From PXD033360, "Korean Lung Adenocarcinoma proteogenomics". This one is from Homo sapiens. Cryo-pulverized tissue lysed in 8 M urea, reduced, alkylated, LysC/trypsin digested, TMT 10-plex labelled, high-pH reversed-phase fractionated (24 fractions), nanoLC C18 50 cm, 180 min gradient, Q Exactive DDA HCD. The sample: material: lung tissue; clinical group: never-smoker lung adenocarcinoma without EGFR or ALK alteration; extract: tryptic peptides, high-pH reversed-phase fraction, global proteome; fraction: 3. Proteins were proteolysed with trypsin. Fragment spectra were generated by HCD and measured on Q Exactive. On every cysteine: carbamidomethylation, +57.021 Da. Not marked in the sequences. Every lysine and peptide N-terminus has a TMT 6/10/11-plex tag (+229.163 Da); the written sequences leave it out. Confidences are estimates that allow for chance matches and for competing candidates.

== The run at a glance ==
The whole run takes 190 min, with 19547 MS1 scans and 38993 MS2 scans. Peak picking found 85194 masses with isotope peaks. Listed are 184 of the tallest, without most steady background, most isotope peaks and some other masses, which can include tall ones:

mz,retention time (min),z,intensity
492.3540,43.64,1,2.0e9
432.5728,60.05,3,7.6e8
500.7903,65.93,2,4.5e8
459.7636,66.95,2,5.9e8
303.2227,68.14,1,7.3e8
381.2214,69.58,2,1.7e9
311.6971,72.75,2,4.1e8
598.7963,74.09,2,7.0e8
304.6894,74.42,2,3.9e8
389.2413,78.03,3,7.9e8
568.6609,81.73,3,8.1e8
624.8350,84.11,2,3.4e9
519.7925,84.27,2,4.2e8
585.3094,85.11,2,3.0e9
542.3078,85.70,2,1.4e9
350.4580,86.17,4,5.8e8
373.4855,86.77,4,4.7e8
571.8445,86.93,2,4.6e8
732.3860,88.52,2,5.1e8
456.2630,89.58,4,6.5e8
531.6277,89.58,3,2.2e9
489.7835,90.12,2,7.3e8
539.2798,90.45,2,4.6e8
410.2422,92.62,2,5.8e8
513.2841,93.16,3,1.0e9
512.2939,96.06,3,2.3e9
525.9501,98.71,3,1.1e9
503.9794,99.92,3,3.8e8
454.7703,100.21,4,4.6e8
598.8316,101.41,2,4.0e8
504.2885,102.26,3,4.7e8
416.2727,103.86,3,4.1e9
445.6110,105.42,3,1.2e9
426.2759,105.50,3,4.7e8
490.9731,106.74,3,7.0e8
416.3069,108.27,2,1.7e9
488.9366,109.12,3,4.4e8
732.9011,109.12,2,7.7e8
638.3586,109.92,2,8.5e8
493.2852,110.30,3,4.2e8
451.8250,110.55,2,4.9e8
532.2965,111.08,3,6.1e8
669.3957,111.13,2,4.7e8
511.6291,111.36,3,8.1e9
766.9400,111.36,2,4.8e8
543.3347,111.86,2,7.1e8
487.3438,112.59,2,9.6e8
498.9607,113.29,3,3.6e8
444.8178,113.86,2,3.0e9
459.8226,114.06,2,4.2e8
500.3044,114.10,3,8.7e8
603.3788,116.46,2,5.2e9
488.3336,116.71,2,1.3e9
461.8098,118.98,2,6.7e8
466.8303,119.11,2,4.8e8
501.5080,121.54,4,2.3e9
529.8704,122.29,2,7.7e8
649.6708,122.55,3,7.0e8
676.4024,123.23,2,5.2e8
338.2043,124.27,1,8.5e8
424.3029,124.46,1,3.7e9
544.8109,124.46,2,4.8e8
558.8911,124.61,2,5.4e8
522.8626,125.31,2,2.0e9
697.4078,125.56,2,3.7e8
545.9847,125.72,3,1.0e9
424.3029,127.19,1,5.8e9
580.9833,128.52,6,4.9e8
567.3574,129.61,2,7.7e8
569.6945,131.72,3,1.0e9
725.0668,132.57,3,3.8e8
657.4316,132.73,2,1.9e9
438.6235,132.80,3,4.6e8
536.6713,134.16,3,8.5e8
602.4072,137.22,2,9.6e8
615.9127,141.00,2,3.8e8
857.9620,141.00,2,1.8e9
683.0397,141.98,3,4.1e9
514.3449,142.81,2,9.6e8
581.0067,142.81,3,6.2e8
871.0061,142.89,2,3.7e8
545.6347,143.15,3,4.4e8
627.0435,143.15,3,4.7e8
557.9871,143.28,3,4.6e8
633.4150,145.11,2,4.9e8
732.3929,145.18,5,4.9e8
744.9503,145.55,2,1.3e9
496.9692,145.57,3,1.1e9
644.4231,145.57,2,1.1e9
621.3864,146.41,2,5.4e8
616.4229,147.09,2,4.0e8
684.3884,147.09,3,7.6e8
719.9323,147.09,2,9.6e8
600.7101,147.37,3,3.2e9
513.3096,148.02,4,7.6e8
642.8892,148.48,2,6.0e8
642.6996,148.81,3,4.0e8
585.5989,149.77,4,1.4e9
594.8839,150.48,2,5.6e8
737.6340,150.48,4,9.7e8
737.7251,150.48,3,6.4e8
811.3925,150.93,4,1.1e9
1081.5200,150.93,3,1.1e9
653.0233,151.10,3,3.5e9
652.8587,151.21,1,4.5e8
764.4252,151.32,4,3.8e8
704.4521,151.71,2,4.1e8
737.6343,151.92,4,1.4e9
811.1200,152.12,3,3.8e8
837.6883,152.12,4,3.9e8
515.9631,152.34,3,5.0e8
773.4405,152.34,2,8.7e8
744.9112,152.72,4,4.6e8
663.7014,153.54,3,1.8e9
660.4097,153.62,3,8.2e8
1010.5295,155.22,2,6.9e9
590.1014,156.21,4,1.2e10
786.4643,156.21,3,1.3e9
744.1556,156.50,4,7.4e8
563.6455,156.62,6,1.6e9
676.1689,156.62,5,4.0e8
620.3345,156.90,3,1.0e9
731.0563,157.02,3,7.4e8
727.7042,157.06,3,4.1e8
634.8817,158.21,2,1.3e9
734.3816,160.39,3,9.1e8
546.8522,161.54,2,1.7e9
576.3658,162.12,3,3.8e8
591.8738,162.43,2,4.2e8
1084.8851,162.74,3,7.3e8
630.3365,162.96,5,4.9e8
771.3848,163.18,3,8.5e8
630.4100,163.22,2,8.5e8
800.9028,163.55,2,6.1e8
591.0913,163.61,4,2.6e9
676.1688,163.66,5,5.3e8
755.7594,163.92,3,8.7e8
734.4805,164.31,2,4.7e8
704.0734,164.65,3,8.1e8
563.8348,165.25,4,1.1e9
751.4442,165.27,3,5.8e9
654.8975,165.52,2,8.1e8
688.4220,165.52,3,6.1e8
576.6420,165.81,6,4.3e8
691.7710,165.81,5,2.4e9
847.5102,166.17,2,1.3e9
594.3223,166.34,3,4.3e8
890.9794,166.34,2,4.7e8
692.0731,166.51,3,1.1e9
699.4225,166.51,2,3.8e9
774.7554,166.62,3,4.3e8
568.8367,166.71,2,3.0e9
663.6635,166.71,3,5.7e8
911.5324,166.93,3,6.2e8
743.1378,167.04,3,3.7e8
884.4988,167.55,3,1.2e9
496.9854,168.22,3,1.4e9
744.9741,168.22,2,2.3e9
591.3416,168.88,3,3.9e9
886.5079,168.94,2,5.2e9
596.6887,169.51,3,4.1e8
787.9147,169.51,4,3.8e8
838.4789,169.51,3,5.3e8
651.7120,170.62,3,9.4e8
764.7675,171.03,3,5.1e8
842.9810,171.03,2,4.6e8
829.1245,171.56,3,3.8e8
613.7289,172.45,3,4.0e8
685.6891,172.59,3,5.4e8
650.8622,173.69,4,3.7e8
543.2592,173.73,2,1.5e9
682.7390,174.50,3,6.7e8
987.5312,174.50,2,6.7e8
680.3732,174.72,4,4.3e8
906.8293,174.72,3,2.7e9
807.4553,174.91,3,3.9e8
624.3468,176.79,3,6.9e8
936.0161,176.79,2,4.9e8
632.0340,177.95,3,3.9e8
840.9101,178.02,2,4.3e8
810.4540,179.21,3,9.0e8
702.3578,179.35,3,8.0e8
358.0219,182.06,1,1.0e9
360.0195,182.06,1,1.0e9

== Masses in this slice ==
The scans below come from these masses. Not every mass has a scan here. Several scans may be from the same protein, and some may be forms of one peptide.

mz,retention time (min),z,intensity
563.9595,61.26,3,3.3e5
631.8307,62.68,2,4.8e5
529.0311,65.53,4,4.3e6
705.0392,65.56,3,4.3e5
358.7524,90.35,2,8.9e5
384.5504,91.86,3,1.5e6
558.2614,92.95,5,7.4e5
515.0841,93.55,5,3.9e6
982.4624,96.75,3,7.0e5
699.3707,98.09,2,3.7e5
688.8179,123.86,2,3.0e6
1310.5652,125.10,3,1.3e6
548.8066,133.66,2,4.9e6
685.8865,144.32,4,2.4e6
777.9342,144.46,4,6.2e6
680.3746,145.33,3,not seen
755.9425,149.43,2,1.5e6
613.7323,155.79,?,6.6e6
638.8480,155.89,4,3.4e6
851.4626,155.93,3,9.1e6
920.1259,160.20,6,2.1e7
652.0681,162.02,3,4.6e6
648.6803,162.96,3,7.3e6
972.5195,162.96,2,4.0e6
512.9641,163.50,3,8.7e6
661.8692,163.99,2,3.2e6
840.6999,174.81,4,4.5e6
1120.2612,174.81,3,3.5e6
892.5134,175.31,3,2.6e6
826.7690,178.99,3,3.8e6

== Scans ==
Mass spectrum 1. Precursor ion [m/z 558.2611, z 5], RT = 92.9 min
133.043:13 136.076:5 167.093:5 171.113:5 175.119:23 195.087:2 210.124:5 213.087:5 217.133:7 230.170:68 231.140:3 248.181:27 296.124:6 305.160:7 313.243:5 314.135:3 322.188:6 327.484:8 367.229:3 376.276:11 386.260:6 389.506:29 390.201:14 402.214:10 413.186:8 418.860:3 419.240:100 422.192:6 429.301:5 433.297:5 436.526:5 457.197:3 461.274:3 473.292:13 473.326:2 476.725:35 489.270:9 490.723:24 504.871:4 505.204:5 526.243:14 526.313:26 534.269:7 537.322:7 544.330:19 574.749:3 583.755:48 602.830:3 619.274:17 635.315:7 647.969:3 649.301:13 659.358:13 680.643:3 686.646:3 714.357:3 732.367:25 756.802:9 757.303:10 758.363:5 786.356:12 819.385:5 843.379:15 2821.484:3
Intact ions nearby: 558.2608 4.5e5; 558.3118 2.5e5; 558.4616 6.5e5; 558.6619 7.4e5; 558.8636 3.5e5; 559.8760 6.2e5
Plausible peptides:
1. CVCHGHADACDAKDPTDPFR [0.99]
Fragment matches:
y1 175.12
y2 322.19
y3 419.24
y3++ 210.12
y4 534.27
y5 635.32
y6 732.37
y8++ 602.83
b1 390.20
b2 489.27
b3 649.30
b4 786.36
b5 843.38
b5++ 422.19
b6++ 490.72
b6+++ 327.48
b7++ 526.24
b8++ 583.76
b8+++ 389.51
b9++ 619.27
b9+++ 413.19
b11++ 756.80
b11+++ 504.87
y2-NH3 305.16
y3-NH3 402.21
y6-H2O 714.36
b8-H2O++ 574.75
a2 461.27
a4 758.36
internal HG-CO 167.09
internal HG 195.09
internal DP 213.09
internal DPT-H2O 296.12
internal DPT 314.14
internal AK 429.30
internal KD 473.29
internal DAK 544.33
internal DAKD 659.36
C(cam) immonium 133.04
intact tag 230.17
b11+++ 13C 505.20
b11++ 13C 757.30

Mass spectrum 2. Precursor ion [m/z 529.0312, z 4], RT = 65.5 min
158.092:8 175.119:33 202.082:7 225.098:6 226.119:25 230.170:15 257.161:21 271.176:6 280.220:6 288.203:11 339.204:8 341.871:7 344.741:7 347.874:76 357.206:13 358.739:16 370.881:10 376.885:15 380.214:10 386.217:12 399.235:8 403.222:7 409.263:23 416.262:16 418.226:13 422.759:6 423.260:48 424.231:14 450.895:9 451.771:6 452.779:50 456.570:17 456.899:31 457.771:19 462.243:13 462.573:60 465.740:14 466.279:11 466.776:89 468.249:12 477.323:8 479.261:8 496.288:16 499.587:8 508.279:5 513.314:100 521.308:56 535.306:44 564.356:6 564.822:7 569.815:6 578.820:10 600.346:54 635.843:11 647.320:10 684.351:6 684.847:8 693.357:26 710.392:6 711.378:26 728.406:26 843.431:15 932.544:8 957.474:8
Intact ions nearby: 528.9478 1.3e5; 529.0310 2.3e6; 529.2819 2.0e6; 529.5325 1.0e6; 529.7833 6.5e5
Plausible peptides:
1. KEESHSNDQSPQIR [0.99]
Fragment matches:
y1 175.12
y2 288.20
y3 416.26
y4 513.31
y4++ 257.16
y5 600.35
y6 728.41
y7 843.43
y8 957.47
b2++ 358.74
b3++ 423.26
b4 932.54
b4++ 466.78
b5++ 535.31
b5+++ 357.21
b6++ 578.82
b6+++ 386.22
b7++ 635.84
b7+++ 424.23
b8++ 693.36
b8+++ 462.57
y1-NH3 158.09
y2-NH3 271.18
y3-NH3 399.24
y4-NH3 496.29
y6-H2O 710.39
y6-NH3 711.38
b4-H2O++ 457.77
b6-H2O++ 569.82
b8-H2O++ 684.35
b8-NH3++ 684.85
internal SN 202.08
internal SH 225.10
internal PQ 226.12
internal PQI 339.20
intact tag 230.17

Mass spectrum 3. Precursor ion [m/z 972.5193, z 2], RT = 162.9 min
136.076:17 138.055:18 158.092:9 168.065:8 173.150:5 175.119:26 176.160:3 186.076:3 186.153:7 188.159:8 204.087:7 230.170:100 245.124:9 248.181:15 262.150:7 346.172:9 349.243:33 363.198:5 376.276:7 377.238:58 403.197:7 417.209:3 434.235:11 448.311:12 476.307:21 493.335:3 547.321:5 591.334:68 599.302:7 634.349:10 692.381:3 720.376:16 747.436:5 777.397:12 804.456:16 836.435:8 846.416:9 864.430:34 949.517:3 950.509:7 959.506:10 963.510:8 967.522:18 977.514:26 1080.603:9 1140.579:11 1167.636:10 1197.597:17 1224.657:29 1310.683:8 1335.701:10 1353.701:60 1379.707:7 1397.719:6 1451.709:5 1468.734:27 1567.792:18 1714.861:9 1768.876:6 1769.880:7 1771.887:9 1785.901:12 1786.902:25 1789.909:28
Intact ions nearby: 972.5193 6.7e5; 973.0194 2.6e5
Plausible peptides:
1. FVDEGSLYGLSIATSR [0.99]
Fragment matches:
y1 175.12
y2 262.15
y3 363.20
y4 434.24
y5 547.32
y6 634.35
y7 747.44
y8 804.46
y9 967.52
y10 1080.60
y11 1167.64
y12 1224.66
y13 1353.70
y14 1468.73
y15 1567.79
b1 377.24
b2 476.31
b3 591.33
b4 720.38
b5 777.40
b6 864.43
b7 977.51
b8 1140.58
b9 1197.60
b10 1310.68
b11 1397.72
y1-NH3 158.09
y2-NH3 245.12
y3-NH3 346.17
y4-NH3 417.21
y9-H2O 949.52
y13-H2O 1335.70
y14-NH3 1451.71
b6-H2O 846.42
b7-H2O 959.51
b11-H2O 1379.71
a1 349.24
a2 448.31
a4 692.38
a6 836.44
precursor-H2O++ 963.51
Y immonium 136.08
intact tag 230.17

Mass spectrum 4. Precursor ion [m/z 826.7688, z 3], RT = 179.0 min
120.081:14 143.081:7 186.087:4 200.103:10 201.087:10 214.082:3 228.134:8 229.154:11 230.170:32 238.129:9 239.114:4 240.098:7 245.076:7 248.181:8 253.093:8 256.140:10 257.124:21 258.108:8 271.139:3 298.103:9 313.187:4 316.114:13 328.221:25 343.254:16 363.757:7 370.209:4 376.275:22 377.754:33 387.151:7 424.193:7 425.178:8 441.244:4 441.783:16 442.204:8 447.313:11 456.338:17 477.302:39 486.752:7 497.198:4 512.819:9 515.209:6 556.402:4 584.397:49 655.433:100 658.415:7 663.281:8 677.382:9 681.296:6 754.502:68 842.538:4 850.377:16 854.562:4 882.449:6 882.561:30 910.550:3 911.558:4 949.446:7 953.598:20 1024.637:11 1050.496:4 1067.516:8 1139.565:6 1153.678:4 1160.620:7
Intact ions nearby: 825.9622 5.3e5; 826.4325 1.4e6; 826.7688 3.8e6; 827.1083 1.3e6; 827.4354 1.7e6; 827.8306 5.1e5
Plausible peptides:
1. ILQAVQAAEDAAGQALQQADHT [0.90]
Fragment matches:
y2 257.12
b1 343.25
b2 456.34
b3 584.40
b4 655.43
b5 754.50
b6 882.56
b7 953.60
b8 1024.64
b9 1153.68
y2-H2O 239.11
y4-H2O 425.18
y6-H2O 681.30
y10-H2O 1050.50
a3 556.40
a6 854.56
internal AA 143.08
internal GQ 186.09
internal QA 200.10
internal AE 201.09
internal VQ 228.13
internal ED 245.08
internal DH 253.09
internal DAA 258.11
internal QAA 271.14
internal AED-H2O 298.10
internal LQA 313.19
internal AED 316.11
internal LQQ 370.21
internal AAED 387.15
internal QALQ 441.24
intact tag 230.17

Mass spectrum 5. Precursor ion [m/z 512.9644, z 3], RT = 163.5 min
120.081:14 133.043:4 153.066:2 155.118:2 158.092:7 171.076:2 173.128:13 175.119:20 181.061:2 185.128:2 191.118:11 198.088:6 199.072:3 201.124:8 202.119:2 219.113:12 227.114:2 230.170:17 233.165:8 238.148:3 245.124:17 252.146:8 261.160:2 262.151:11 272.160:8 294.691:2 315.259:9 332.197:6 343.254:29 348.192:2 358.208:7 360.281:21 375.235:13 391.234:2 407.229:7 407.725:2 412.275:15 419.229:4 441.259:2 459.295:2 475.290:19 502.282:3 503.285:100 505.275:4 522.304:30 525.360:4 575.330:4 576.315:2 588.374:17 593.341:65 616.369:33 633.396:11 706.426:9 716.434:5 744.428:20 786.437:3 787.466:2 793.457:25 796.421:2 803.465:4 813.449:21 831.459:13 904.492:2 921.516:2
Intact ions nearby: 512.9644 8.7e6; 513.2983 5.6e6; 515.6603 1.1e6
Plausible peptides:
1. LCLQSIAFISR [0.99]
Fragment matches:
y1 175.12
y2 262.15
y3 375.24
y4 522.30
y5 593.34
y6 706.43
y7 793.46
y8 921.52
b1 343.25
b2 503.29
b3 616.37
b4 744.43
b5 831.46
y1-NH3 158.09
y2-NH3 245.12
y3-NH3 358.21
y4-NH3 505.28
y5-H2O 575.33
y5-NH3 576.32
y8-NH3 904.49
b5-H2O 813.45
a1 315.26
a2 475.29
a3 588.37
a4 716.43
a5 803.47
internal SI-CO 173.13
internal IA 185.13
internal AF-CO 191.12
internal SI 201.12
internal AF 219.11
internal FI-CO 233.17
internal FI 261.16
internal SIA 272.16
internal IAF 332.20
internal FIS 348.19
internal SIAF 419.23
F immonium 120.08
C(cam) immonium 133.04
intact tag 230.17

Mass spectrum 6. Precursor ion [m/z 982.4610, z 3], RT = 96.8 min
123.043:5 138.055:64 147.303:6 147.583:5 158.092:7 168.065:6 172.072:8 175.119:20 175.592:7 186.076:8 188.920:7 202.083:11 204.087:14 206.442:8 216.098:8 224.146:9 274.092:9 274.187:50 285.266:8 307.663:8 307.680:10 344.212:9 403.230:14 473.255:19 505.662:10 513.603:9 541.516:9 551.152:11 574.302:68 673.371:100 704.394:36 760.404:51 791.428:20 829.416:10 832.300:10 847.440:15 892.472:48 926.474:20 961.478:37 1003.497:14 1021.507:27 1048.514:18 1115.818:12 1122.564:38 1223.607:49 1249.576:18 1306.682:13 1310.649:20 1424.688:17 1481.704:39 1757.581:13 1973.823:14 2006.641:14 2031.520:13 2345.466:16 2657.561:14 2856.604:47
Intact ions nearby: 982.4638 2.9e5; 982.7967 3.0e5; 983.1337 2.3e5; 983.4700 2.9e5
Plausible peptides:
1. NETVSSNSSNNTGNSTTETSSTLEVR [0.99]
Fragment matches:
y1 175.12
y2 274.19
y3 403.23
y6 704.39
y7 791.43
y8 892.47
y9 1021.51
y10 1122.56
y11 1223.61
y12 1310.65
y13 1424.69
y14 1481.70
b1 344.21
b2 473.26
b3 574.30
b4 673.37
b5 760.40
b6 847.44
b7 961.48
b8 1048.51
b10 1249.58
y1-NH3 158.09
y9-H2O 1003.50
internal GN 172.07
internal SN 202.08
internal NT 216.10

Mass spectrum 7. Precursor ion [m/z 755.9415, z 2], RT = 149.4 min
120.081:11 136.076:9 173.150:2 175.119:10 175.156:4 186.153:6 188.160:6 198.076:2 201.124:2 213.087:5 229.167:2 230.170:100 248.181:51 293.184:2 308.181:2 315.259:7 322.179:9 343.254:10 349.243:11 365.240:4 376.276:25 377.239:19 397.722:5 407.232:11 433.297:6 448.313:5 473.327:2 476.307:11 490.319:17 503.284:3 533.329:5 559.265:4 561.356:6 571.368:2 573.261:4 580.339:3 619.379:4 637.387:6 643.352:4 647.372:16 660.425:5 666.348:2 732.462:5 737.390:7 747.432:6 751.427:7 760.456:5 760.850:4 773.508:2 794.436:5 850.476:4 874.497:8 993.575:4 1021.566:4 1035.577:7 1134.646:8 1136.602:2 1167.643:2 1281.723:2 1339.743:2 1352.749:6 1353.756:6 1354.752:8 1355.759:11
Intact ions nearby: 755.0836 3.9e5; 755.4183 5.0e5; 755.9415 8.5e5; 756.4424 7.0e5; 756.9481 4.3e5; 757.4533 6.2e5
Plausible peptides:
1. FVGNLNFNK [0.99]
Fragment matches:
y1 376.28
y2 490.32
y3 637.39
y4 751.43
y7 1035.58
y8 1134.65
b1 377.24
b2 476.31
b3 533.33
b4 647.37
b5 760.46
b6 874.50
b7 1021.57
y3-H2O 619.38
a1 349.24
a2 448.31
a5 732.46
a7 993.58
precursor-NH3++ 747.43
F immonium 120.08
intact tag 230.17

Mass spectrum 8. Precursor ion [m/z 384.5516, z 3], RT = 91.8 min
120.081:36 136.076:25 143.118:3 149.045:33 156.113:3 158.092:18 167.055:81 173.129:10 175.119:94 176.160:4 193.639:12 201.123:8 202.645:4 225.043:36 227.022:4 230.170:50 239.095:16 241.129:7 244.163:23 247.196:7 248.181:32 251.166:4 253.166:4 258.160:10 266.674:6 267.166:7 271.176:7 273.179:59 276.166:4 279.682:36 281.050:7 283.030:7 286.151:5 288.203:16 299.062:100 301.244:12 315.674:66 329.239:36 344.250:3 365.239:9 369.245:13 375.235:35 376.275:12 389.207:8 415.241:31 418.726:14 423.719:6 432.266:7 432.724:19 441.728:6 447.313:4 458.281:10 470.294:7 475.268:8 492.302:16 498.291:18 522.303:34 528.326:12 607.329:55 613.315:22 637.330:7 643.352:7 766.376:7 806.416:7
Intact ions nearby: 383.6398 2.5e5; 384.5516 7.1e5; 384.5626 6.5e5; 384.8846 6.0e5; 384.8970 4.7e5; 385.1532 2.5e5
Plausible peptides:
1. REDFSLR [0.99]
Fragment matches:
y1 175.12
y2 288.20
y3 375.24
y4 522.30
y5 637.33
y6 766.38
b1++ 193.64
b2++ 258.16
b3++ 315.67
b4++ 389.21
b5++ 432.72
y1-NH3 158.09
y2-NH3 271.18
b2-NH3 498.29
b3-NH3 613.32
b5-H2O++ 423.72
F immonium 120.08
intact tag 230.17

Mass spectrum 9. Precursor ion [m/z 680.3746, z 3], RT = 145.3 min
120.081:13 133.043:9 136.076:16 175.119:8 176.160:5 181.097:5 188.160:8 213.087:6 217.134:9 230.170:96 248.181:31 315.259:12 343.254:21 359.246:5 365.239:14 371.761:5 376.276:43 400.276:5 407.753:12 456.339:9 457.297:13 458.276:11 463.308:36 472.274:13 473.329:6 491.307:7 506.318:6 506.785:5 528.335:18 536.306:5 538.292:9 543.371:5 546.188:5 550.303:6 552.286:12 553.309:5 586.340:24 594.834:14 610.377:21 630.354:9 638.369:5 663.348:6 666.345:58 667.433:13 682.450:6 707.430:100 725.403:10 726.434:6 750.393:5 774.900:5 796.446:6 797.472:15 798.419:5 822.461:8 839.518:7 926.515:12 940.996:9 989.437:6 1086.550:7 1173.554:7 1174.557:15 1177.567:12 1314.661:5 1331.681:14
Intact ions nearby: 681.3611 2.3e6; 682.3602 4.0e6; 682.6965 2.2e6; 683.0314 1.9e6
Plausible peptides:
1. ILSRDECIDPFSK via the M+1 peak [0.99]
Fragment matches:
y1 376.28
y2 463.31
y3 610.38
y4 707.43
y5 822.46
b1 343.25
b2 456.34
b3 543.37
b5++ 407.75
b6++ 472.27
b7++ 552.29
b9 1331.68
b9++ 666.35
y1-NH3 359.25
b4-NH3 682.45
b5-NH3 797.47
b6-NH3 926.52
b7-NH3 1086.55
b9-NH3 1314.66
a1 315.26
internal DP 213.09
F immonium 120.08
C(cam) immonium 133.04
intact tag 230.17

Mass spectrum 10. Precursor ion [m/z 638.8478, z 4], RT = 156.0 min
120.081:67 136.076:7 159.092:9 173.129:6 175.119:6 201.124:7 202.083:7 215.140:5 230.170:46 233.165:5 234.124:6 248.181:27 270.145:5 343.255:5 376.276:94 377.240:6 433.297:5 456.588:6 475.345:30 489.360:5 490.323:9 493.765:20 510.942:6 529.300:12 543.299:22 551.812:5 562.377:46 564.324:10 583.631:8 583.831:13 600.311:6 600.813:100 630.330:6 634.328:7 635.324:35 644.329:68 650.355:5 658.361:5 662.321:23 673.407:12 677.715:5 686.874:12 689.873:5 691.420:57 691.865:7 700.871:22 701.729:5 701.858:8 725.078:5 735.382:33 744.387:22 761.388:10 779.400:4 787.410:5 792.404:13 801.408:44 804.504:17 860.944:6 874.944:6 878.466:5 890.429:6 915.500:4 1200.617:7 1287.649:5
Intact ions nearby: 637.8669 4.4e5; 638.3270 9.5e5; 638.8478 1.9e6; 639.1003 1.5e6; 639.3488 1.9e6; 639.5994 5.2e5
Plausible peptides:
1. GRPGSGTSGVDSLSNFIESVK [0.99]
Fragment matches:
y1 376.28
y2 475.35
y3 562.38
y4 691.42
y5 804.50
b9++ 493.77
b10++ 543.30
b11 1200.62
b11++ 600.81
b12 1287.65
b12++ 644.33
b13++ 700.87
b14++ 744.39
b15++ 801.41
b16++ 874.94
y4-H2O 673.41
b12-H2O++ 635.32
b13-H2O++ 691.87
b14-H2O++ 735.38
b15-H2O++ 792.40
internal SL-CO 173.13
internal SL 201.12
internal SN 202.08
F immonium 120.08
intact tag 230.17

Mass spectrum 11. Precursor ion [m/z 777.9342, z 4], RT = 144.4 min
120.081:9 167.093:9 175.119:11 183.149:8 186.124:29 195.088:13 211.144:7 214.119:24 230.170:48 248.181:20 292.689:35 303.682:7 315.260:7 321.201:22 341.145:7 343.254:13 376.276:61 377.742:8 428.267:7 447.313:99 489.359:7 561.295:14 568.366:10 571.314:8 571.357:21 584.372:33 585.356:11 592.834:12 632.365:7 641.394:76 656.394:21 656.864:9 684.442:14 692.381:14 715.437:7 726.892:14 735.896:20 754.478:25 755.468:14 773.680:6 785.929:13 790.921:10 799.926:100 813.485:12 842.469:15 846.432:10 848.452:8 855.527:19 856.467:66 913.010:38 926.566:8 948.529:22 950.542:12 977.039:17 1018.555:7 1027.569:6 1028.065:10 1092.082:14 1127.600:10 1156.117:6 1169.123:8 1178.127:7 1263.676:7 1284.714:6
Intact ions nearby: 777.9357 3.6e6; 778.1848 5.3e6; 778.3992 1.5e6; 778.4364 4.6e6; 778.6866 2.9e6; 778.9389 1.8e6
Plausible peptides:
1. LGGQAVGTRDQASQLLAGTEATLGHAK [0.99]
Fragment matches:
y1 376.28
y2 447.31
y3 584.37
y3++ 292.69
y4 641.39
y4++ 321.20
y5 754.48
y5++ 377.74
y6 855.53
y6++ 428.27
y7 926.57
y11 1284.71
b1 343.25
b4 585.36
b5 656.39
b6 755.47
b10++ 592.83
b11++ 656.86
b12++ 692.38
b13++ 735.90
b14++ 799.93
b15++ 856.47
b16++ 913.01
b17++ 948.53
b18++ 977.04
b19++ 1027.57
b20++ 1092.08
b21++ 1127.60
b22++ 1178.13
b13-H2O++ 726.89
b14-H2O++ 790.92
b19-H2O++ 1018.56
b22-H2O++ 1169.12
a1 315.26
precursor-NH3++++ 773.68
internal GH-CO 167.09
internal GH 195.09
intact tag 230.17
b19++ 13C 1028.07

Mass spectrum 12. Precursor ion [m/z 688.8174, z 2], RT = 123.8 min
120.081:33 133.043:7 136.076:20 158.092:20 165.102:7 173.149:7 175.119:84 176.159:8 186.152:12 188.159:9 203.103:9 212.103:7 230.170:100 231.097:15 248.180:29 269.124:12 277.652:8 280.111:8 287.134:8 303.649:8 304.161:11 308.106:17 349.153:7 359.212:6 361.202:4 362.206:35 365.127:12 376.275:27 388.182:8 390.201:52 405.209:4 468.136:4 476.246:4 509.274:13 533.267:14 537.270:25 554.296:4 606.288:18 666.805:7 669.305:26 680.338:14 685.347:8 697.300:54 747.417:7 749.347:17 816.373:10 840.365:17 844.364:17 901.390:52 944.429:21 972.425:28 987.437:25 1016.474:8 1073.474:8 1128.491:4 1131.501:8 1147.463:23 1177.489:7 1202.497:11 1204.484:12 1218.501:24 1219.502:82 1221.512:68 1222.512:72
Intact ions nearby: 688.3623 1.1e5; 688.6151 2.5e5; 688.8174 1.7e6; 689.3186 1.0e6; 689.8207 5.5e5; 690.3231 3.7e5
Plausible peptides:
1. CFCFGATER [0.99]
Fragment matches:
y1 175.12
y2 304.16
y3 405.21
y4 476.25
y5 533.27
y6 680.34
y7 840.37
y8 987.44
b1 390.20
b2 537.27
b3 697.30
b4 844.36
b5 901.39
b6 972.43
b7 1073.47
y1-NH3 158.09
y2-NH3 287.13
y3-NH3 388.18
a1 362.21
a2 509.27
a3 669.31
a4 816.37
a6 944.43
internal TE-CO 203.10
internal TE 231.10
internal FC-CO 280.11
internal FC 308.11
internal CFG 365.13
F immonium 120.08
C(cam) immonium 133.04
intact tag 230.17

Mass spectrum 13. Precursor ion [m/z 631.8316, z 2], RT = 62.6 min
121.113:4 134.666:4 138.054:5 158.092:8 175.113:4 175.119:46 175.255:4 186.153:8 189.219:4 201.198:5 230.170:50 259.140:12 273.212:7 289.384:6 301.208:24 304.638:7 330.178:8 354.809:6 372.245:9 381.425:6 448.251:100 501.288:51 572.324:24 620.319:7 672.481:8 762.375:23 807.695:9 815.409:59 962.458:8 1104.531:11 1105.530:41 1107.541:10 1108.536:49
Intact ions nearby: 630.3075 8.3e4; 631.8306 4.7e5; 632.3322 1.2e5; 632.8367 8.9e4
Plausible peptides:
1. AAEAQDTATR [0.99]
Fragment matches:
y1 175.12
y4 448.25
y7 762.38
y9 962.46
b1 301.21
b2 372.25
b3 501.29
b4 572.32
b6 815.41
y1-NH3 158.09
y2-NH3 259.14
y3-NH3 330.18
a1 273.21
intact tag 230.17

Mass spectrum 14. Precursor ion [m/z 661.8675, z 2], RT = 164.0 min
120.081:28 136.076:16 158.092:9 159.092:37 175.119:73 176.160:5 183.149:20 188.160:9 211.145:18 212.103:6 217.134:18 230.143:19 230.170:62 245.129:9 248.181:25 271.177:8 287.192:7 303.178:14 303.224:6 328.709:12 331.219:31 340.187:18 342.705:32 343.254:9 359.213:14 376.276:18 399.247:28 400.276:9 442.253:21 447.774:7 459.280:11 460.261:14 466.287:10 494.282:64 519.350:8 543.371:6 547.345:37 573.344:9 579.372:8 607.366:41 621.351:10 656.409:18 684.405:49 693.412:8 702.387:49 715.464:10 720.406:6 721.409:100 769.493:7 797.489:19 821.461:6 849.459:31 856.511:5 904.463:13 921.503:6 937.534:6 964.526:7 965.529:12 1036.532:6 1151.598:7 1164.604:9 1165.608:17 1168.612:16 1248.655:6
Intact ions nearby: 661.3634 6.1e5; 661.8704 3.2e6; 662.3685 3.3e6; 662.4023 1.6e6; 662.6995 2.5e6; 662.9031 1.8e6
Plausible peptides:
1. ETLEFWLR [0.98]
Fragment matches:
y1 175.12
y4 621.35
y7 964.53
b1 359.21
b2 460.26
b3 573.34
b4 702.39
b5 849.46
y1-NH3 158.09
y2-NH3 271.18
b2-H2O 442.25
a1 331.22
a5 821.46
F immonium 120.08
W immonium 159.09
intact tag 230.17

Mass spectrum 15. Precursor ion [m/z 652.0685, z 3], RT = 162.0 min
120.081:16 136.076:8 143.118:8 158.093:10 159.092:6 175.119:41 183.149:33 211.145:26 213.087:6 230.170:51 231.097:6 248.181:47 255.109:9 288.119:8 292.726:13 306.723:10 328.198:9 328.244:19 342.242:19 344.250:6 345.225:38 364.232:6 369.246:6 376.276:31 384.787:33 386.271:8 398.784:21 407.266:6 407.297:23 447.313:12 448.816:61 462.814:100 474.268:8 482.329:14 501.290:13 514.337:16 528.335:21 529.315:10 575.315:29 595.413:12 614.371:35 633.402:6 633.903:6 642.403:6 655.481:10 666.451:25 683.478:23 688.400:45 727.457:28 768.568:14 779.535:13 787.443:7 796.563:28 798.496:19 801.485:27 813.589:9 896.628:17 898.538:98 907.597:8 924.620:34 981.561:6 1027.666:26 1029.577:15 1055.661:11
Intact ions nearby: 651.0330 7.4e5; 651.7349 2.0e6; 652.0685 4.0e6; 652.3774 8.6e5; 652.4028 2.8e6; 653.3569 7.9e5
Plausible peptides:
1. RLIALQMPLLTEGIR via the M+1 peak [0.99]
Fragment matches:
y1 175.12
y3 345.23
y4 474.27
y5 575.32
y6 688.40
y7 801.49
y8 898.54
y9 1029.58
b1 386.27
b3++ 306.72
b4 683.48
b4++ 342.24
b5 796.56
b5++ 398.78
b6 924.62
b6++ 462.81
b7 1055.66
b7++ 528.34
b9++ 633.40
y1-NH3 158.09
y3-NH3 328.20
b2-NH3 482.33
b3-NH3 595.41
b4-NH3 666.45
b5-NH3 779.54
b6-NH3 907.60
a4 655.48
a5 768.57
a6 896.63
a7 1027.67
internal PL-CO 183.15
internal PL 211.15
internal TE-H2O 213.09
internal TE 231.10
internal TEG 288.12
intact tag 230.17
b9++ 13C 633.90

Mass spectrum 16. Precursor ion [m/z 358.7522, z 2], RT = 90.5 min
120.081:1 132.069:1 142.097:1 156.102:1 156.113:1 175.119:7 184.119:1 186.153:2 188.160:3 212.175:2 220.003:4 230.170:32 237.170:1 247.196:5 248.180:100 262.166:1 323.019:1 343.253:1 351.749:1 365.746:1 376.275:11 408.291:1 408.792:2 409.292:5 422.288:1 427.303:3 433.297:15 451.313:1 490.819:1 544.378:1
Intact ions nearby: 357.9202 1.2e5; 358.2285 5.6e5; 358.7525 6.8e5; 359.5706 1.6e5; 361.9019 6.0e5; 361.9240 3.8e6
Plausible peptides: not identified

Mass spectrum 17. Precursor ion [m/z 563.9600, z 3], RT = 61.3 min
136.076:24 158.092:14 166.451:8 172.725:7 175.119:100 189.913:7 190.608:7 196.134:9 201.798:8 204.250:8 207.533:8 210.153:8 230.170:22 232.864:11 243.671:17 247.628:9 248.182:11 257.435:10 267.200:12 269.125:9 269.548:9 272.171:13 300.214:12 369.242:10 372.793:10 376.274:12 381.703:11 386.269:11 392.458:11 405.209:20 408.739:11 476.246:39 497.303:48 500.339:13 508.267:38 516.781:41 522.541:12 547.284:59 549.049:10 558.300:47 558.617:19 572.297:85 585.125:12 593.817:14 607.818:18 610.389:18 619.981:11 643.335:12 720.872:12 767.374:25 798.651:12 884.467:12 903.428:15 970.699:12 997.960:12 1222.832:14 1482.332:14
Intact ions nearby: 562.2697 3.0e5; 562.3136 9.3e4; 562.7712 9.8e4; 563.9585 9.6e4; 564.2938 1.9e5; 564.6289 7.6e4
Plausible peptides:
1. RQLCGGNQAATER [0.99]
Fragment matches:
y1 175.12
y3 405.21
y4 476.25
y5 547.28
y9 903.43
b1 386.27
b7++ 508.27
b8++ 572.30
b9++ 607.82
b10++ 643.34
y1-NH3 158.09
b2-NH3 497.30
b3-NH3 610.39
b6-NH3 884.47
intact tag 230.17

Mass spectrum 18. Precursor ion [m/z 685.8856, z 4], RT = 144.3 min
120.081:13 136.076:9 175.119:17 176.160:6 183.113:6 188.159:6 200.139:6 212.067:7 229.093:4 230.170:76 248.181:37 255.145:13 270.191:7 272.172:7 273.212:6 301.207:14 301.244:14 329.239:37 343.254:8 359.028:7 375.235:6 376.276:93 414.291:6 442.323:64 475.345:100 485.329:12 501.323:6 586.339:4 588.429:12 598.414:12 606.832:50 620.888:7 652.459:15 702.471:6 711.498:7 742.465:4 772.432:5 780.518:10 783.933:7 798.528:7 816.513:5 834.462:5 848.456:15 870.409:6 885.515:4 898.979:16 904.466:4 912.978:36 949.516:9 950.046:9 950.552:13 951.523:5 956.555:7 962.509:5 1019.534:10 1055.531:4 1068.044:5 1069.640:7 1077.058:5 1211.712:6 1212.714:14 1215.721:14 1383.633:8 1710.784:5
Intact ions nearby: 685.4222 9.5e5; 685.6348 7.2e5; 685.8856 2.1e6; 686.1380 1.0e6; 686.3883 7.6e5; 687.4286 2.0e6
Plausible peptides:
1. VIPIQCNIRNEEEVNNLVK via the M+1 peak [0.99]
Fragment matches:
y1 376.28
y2 475.35
y3 588.43
y4 702.47
y5 816.51
b1 329.24
b2 442.32
b4 652.46
b5 780.52
b11++ 783.93
b12++ 848.46
b13++ 912.98
b14++ 962.51
b15++ 1019.53
y12-H2O++ 834.46
b13-NH3++ 904.47
b16-NH3++ 1068.04
a1 301.24
internal NN 229.09
internal IR 270.19
intact tag 230.17

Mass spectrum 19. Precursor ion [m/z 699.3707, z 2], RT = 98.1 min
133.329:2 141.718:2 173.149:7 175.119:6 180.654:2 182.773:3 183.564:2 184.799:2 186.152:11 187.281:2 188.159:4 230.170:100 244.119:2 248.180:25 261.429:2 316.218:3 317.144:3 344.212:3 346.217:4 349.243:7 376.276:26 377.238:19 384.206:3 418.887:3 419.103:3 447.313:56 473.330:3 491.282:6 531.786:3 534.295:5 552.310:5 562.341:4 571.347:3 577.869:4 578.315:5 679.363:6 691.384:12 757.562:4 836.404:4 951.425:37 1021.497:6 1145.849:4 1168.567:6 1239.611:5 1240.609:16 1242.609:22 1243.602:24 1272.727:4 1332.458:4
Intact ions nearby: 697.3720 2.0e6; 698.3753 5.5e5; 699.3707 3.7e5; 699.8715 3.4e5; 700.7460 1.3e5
Plausible peptides:
1. FNSEEDAK [0.99]
Fragment matches:
y1 376.28
y2 447.31
y3 562.34
y4 691.38
y7 1021.50
b1 377.24
b2 491.28
b3 578.32
b5 836.40
b6 951.43
a1 349.24
intact tag 230.17

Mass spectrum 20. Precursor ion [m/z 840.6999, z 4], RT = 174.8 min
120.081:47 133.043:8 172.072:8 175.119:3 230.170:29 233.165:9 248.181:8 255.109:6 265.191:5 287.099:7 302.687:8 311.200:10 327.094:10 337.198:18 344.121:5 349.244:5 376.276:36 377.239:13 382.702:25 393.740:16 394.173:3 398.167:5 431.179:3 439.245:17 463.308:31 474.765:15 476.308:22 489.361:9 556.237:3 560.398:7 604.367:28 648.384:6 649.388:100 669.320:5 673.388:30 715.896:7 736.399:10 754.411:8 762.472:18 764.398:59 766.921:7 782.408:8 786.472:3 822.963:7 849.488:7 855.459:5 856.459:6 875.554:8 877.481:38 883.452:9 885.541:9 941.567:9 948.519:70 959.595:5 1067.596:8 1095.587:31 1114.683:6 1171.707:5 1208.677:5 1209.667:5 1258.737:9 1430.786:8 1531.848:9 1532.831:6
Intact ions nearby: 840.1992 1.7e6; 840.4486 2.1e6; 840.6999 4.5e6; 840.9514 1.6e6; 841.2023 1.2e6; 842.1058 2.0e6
Plausible peptides:
1. FVQCLAFLGNGDVLTGDSGGVM(ox)LIWSK via the M+1 peak [0.75]
2. FVQCLAFLGN(deam)GDVLTGDSGGVM(ox)LIWSK [0.15]
The extra dalton could be deamidation or an isotope peak.
Fragment matches (best match):
y1 376.28
y2 463.31
y3 649.39
y4 762.47
y5 875.55
b1 377.24
b2 476.31
b3 604.37
b4 764.40
b5 877.48
b6 948.52
b7 1095.59
b8 1208.68
y8-CH4SO 1114.68
y9-CH4SO 1171.71
y10-CH4SO 1258.74
y12-CH4SO 1430.79
a1 349.24
a4 736.40
a5 849.49
a7 1067.60
internal GN 172.07
internal NGD 287.10
internal GNGD 344.12
F immonium 120.08
C(cam) immonium 133.04
intact tag 230.17

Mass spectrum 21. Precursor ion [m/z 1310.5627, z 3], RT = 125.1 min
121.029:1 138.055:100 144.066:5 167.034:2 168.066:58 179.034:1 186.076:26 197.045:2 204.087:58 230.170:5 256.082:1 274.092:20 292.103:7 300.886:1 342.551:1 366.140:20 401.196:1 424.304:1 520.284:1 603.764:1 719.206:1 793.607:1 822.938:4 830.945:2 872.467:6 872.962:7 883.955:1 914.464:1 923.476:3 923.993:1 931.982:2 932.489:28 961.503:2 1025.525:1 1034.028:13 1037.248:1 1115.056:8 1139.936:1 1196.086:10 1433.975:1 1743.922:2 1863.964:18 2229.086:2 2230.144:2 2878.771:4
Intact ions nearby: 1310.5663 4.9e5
Plausible peptides: no confident match

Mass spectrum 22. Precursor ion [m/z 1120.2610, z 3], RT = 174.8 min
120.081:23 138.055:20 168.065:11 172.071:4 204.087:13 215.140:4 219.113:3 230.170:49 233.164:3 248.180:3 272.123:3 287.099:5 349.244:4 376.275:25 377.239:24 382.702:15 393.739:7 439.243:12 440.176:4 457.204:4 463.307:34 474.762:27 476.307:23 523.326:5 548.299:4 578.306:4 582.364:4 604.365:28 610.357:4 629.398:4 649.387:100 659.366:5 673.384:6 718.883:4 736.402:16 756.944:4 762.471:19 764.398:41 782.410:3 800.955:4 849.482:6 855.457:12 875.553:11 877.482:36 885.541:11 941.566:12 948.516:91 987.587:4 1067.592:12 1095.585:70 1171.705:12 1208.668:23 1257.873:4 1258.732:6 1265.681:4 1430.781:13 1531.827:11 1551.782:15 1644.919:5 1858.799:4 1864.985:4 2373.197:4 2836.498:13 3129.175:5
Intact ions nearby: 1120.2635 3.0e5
Plausible peptides:
1. FVQCLAFLGNGDVLTGDSGGVM(ox)LIWSK [0.99]
Fragment matches:
y1 376.28
y2 463.31
y3 649.39
y4 762.47
y5 875.55
b1 377.24
b2 476.31
b3 604.37
b4 764.40
b5 877.48
b6 948.52
b7 1095.59
b8 1208.67
b9 1265.68
b12 1551.78
b15 1864.99
y9-CH4SO 1171.71
y10-CH4SO 1258.73
y12-CH4SO 1430.78
y13-CH4SO 1531.83
y14-CH4SO 1644.92
a1 349.24
a4 736.40
a5 849.48
a7 1067.59
internal GN 172.07
internal LT 215.14
internal AF 219.11
internal GDV 272.12
internal NGD 287.10
F immonium 120.08
intact tag 230.17

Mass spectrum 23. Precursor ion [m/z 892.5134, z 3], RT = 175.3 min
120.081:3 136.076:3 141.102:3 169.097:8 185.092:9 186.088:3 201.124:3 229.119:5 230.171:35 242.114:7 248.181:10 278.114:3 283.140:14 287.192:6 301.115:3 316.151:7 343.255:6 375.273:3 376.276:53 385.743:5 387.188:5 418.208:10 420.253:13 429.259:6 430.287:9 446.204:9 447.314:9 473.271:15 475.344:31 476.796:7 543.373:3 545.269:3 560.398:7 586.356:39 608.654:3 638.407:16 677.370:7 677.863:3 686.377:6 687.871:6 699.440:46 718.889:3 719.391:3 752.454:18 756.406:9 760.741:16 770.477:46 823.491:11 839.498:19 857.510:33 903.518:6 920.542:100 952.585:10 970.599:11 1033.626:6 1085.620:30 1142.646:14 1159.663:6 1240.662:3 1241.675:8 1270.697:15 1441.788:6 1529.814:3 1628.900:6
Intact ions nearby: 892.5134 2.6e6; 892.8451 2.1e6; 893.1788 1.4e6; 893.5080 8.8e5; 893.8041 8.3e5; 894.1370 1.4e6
Plausible peptides:
1. GWLLASLDGQTTGLIPANYVK [0.99]
Fragment matches:
y1 376.28
y2 475.34
y3 638.41
y4 752.45
y5 823.49
y6 920.54
y7 1033.63
b1 287.19
b2 473.27
b3 586.36
b4 699.44
b5 770.48
b6 857.51
b7 970.60
b8 1085.62
b9 1142.65
b10 1270.70
b13 1529.81
y6-NH3 903.52
b6-H2O 839.50
b7-H2O 952.59
internal PA-CO 141.10
internal PA 169.10
internal GQ 186.09
internal SL 201.12
internal LD 229.12
internal NY 278.11
internal PAN 283.14
internal DGQ 301.12
internal SLD 316.15
internal ASLD 387.19
internal PANY 446.20
internal PANYV 545.27
Y immonium 136.08
intact tag 230.17

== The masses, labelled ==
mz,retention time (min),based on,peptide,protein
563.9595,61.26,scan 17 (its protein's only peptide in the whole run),RQLCGGNQAATER,RANBP10 (rests on one peptide)
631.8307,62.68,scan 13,AAEAQDTATR,LAMA5
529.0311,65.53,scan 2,KEESHSNDQSPQIR,EML4
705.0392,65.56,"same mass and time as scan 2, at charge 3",KEESHSNDQSPQIR,EML4
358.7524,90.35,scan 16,unknown,-
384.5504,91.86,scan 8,REDFSLR,DOCK5
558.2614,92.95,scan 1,CVCHGHADACDAKDPTDPFR,LAMA5
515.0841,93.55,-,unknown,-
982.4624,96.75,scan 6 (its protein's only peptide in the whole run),NETVSSNSSNNTGNSTTETSSTLEVR,STRBP (rests on one peptide)
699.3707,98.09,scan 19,FNSEEDAK,NCL
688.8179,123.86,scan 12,CFCFGATER,LAMA5
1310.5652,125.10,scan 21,unknown,-
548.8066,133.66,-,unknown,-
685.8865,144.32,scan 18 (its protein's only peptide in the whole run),VIPIQCNIRNEEEVNNLVK via the M+1 peak,PECR (rests on one peptide)
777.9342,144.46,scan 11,LGGQAVGTRDQASQLLAGTEATLGHAK,LAMA5
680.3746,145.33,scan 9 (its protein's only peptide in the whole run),ILSRDECIDPFSK via the M+1 peak,CTDP1 (rests on one peptide)
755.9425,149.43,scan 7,FVGNLNFNK,NCL
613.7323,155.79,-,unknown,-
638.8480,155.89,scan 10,GRPGSGTSGVDSLSNFIESVK,RBM12B
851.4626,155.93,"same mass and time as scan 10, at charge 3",GRPGSGTSGVDSLSNFIESVK,RBM12B
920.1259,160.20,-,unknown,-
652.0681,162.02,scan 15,RLIALQMPLLTEGIR via the M+1 peak,DOCK5
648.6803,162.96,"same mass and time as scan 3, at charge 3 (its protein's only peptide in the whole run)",FVDEGSLYGLSIATSR,UTP18 (rests on one peptide)
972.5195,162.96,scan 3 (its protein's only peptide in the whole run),FVDEGSLYGLSIATSR,UTP18 (rests on one peptide)
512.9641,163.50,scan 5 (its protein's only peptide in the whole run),LCLQSIAFISR,TMEM33 (rests on one peptide)
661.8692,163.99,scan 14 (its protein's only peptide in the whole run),ETLEFWLR,PRMT9 (rests on one peptide)
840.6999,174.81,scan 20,FVQCLAFLGNGDVLTGDSGGVM(ox)LIWSK via the M+1 peak (uncertain),EML4
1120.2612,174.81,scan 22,FVQCLAFLGNGDVLTGDSGGVM(ox)LIWSK,EML4
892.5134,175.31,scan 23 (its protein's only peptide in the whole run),GWLLASLDGQTTGLIPANYVK,PEX13 (rests on one peptide)
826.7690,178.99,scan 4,ILQAVQAAEDAAGQALQQADHT,LAMA5

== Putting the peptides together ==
- Scans 1, 4, 11, 12 and 13: 5 peptides of Laminin subunit alpha-5 (LAMA5, O15230). These scans cover residues 300-319, 1628-1636, 2250-2276, 2528-2549 and 2636-2645 of its 3695 residues.
- Scans 2, 20 and 22: 2 peptides of Echinoderm microtubule-associated protein-like 4 (EML4, Q9HC35). These scans cover residues 129-142 and 458-484 of its 981 residues.
- Scans 7 and 19: 2 peptides of Nucleolin (NCL, P19338). These scans cover residues 310-318 and 617-624 of its 710 residues.
- Scans 8 and 15: 2 peptides of Dedicator of cytokinesis protein 5 (DOCK5, Q9H7D0). These scans cover residues 1391-1397 and 1591-1605 of its 1870 residues.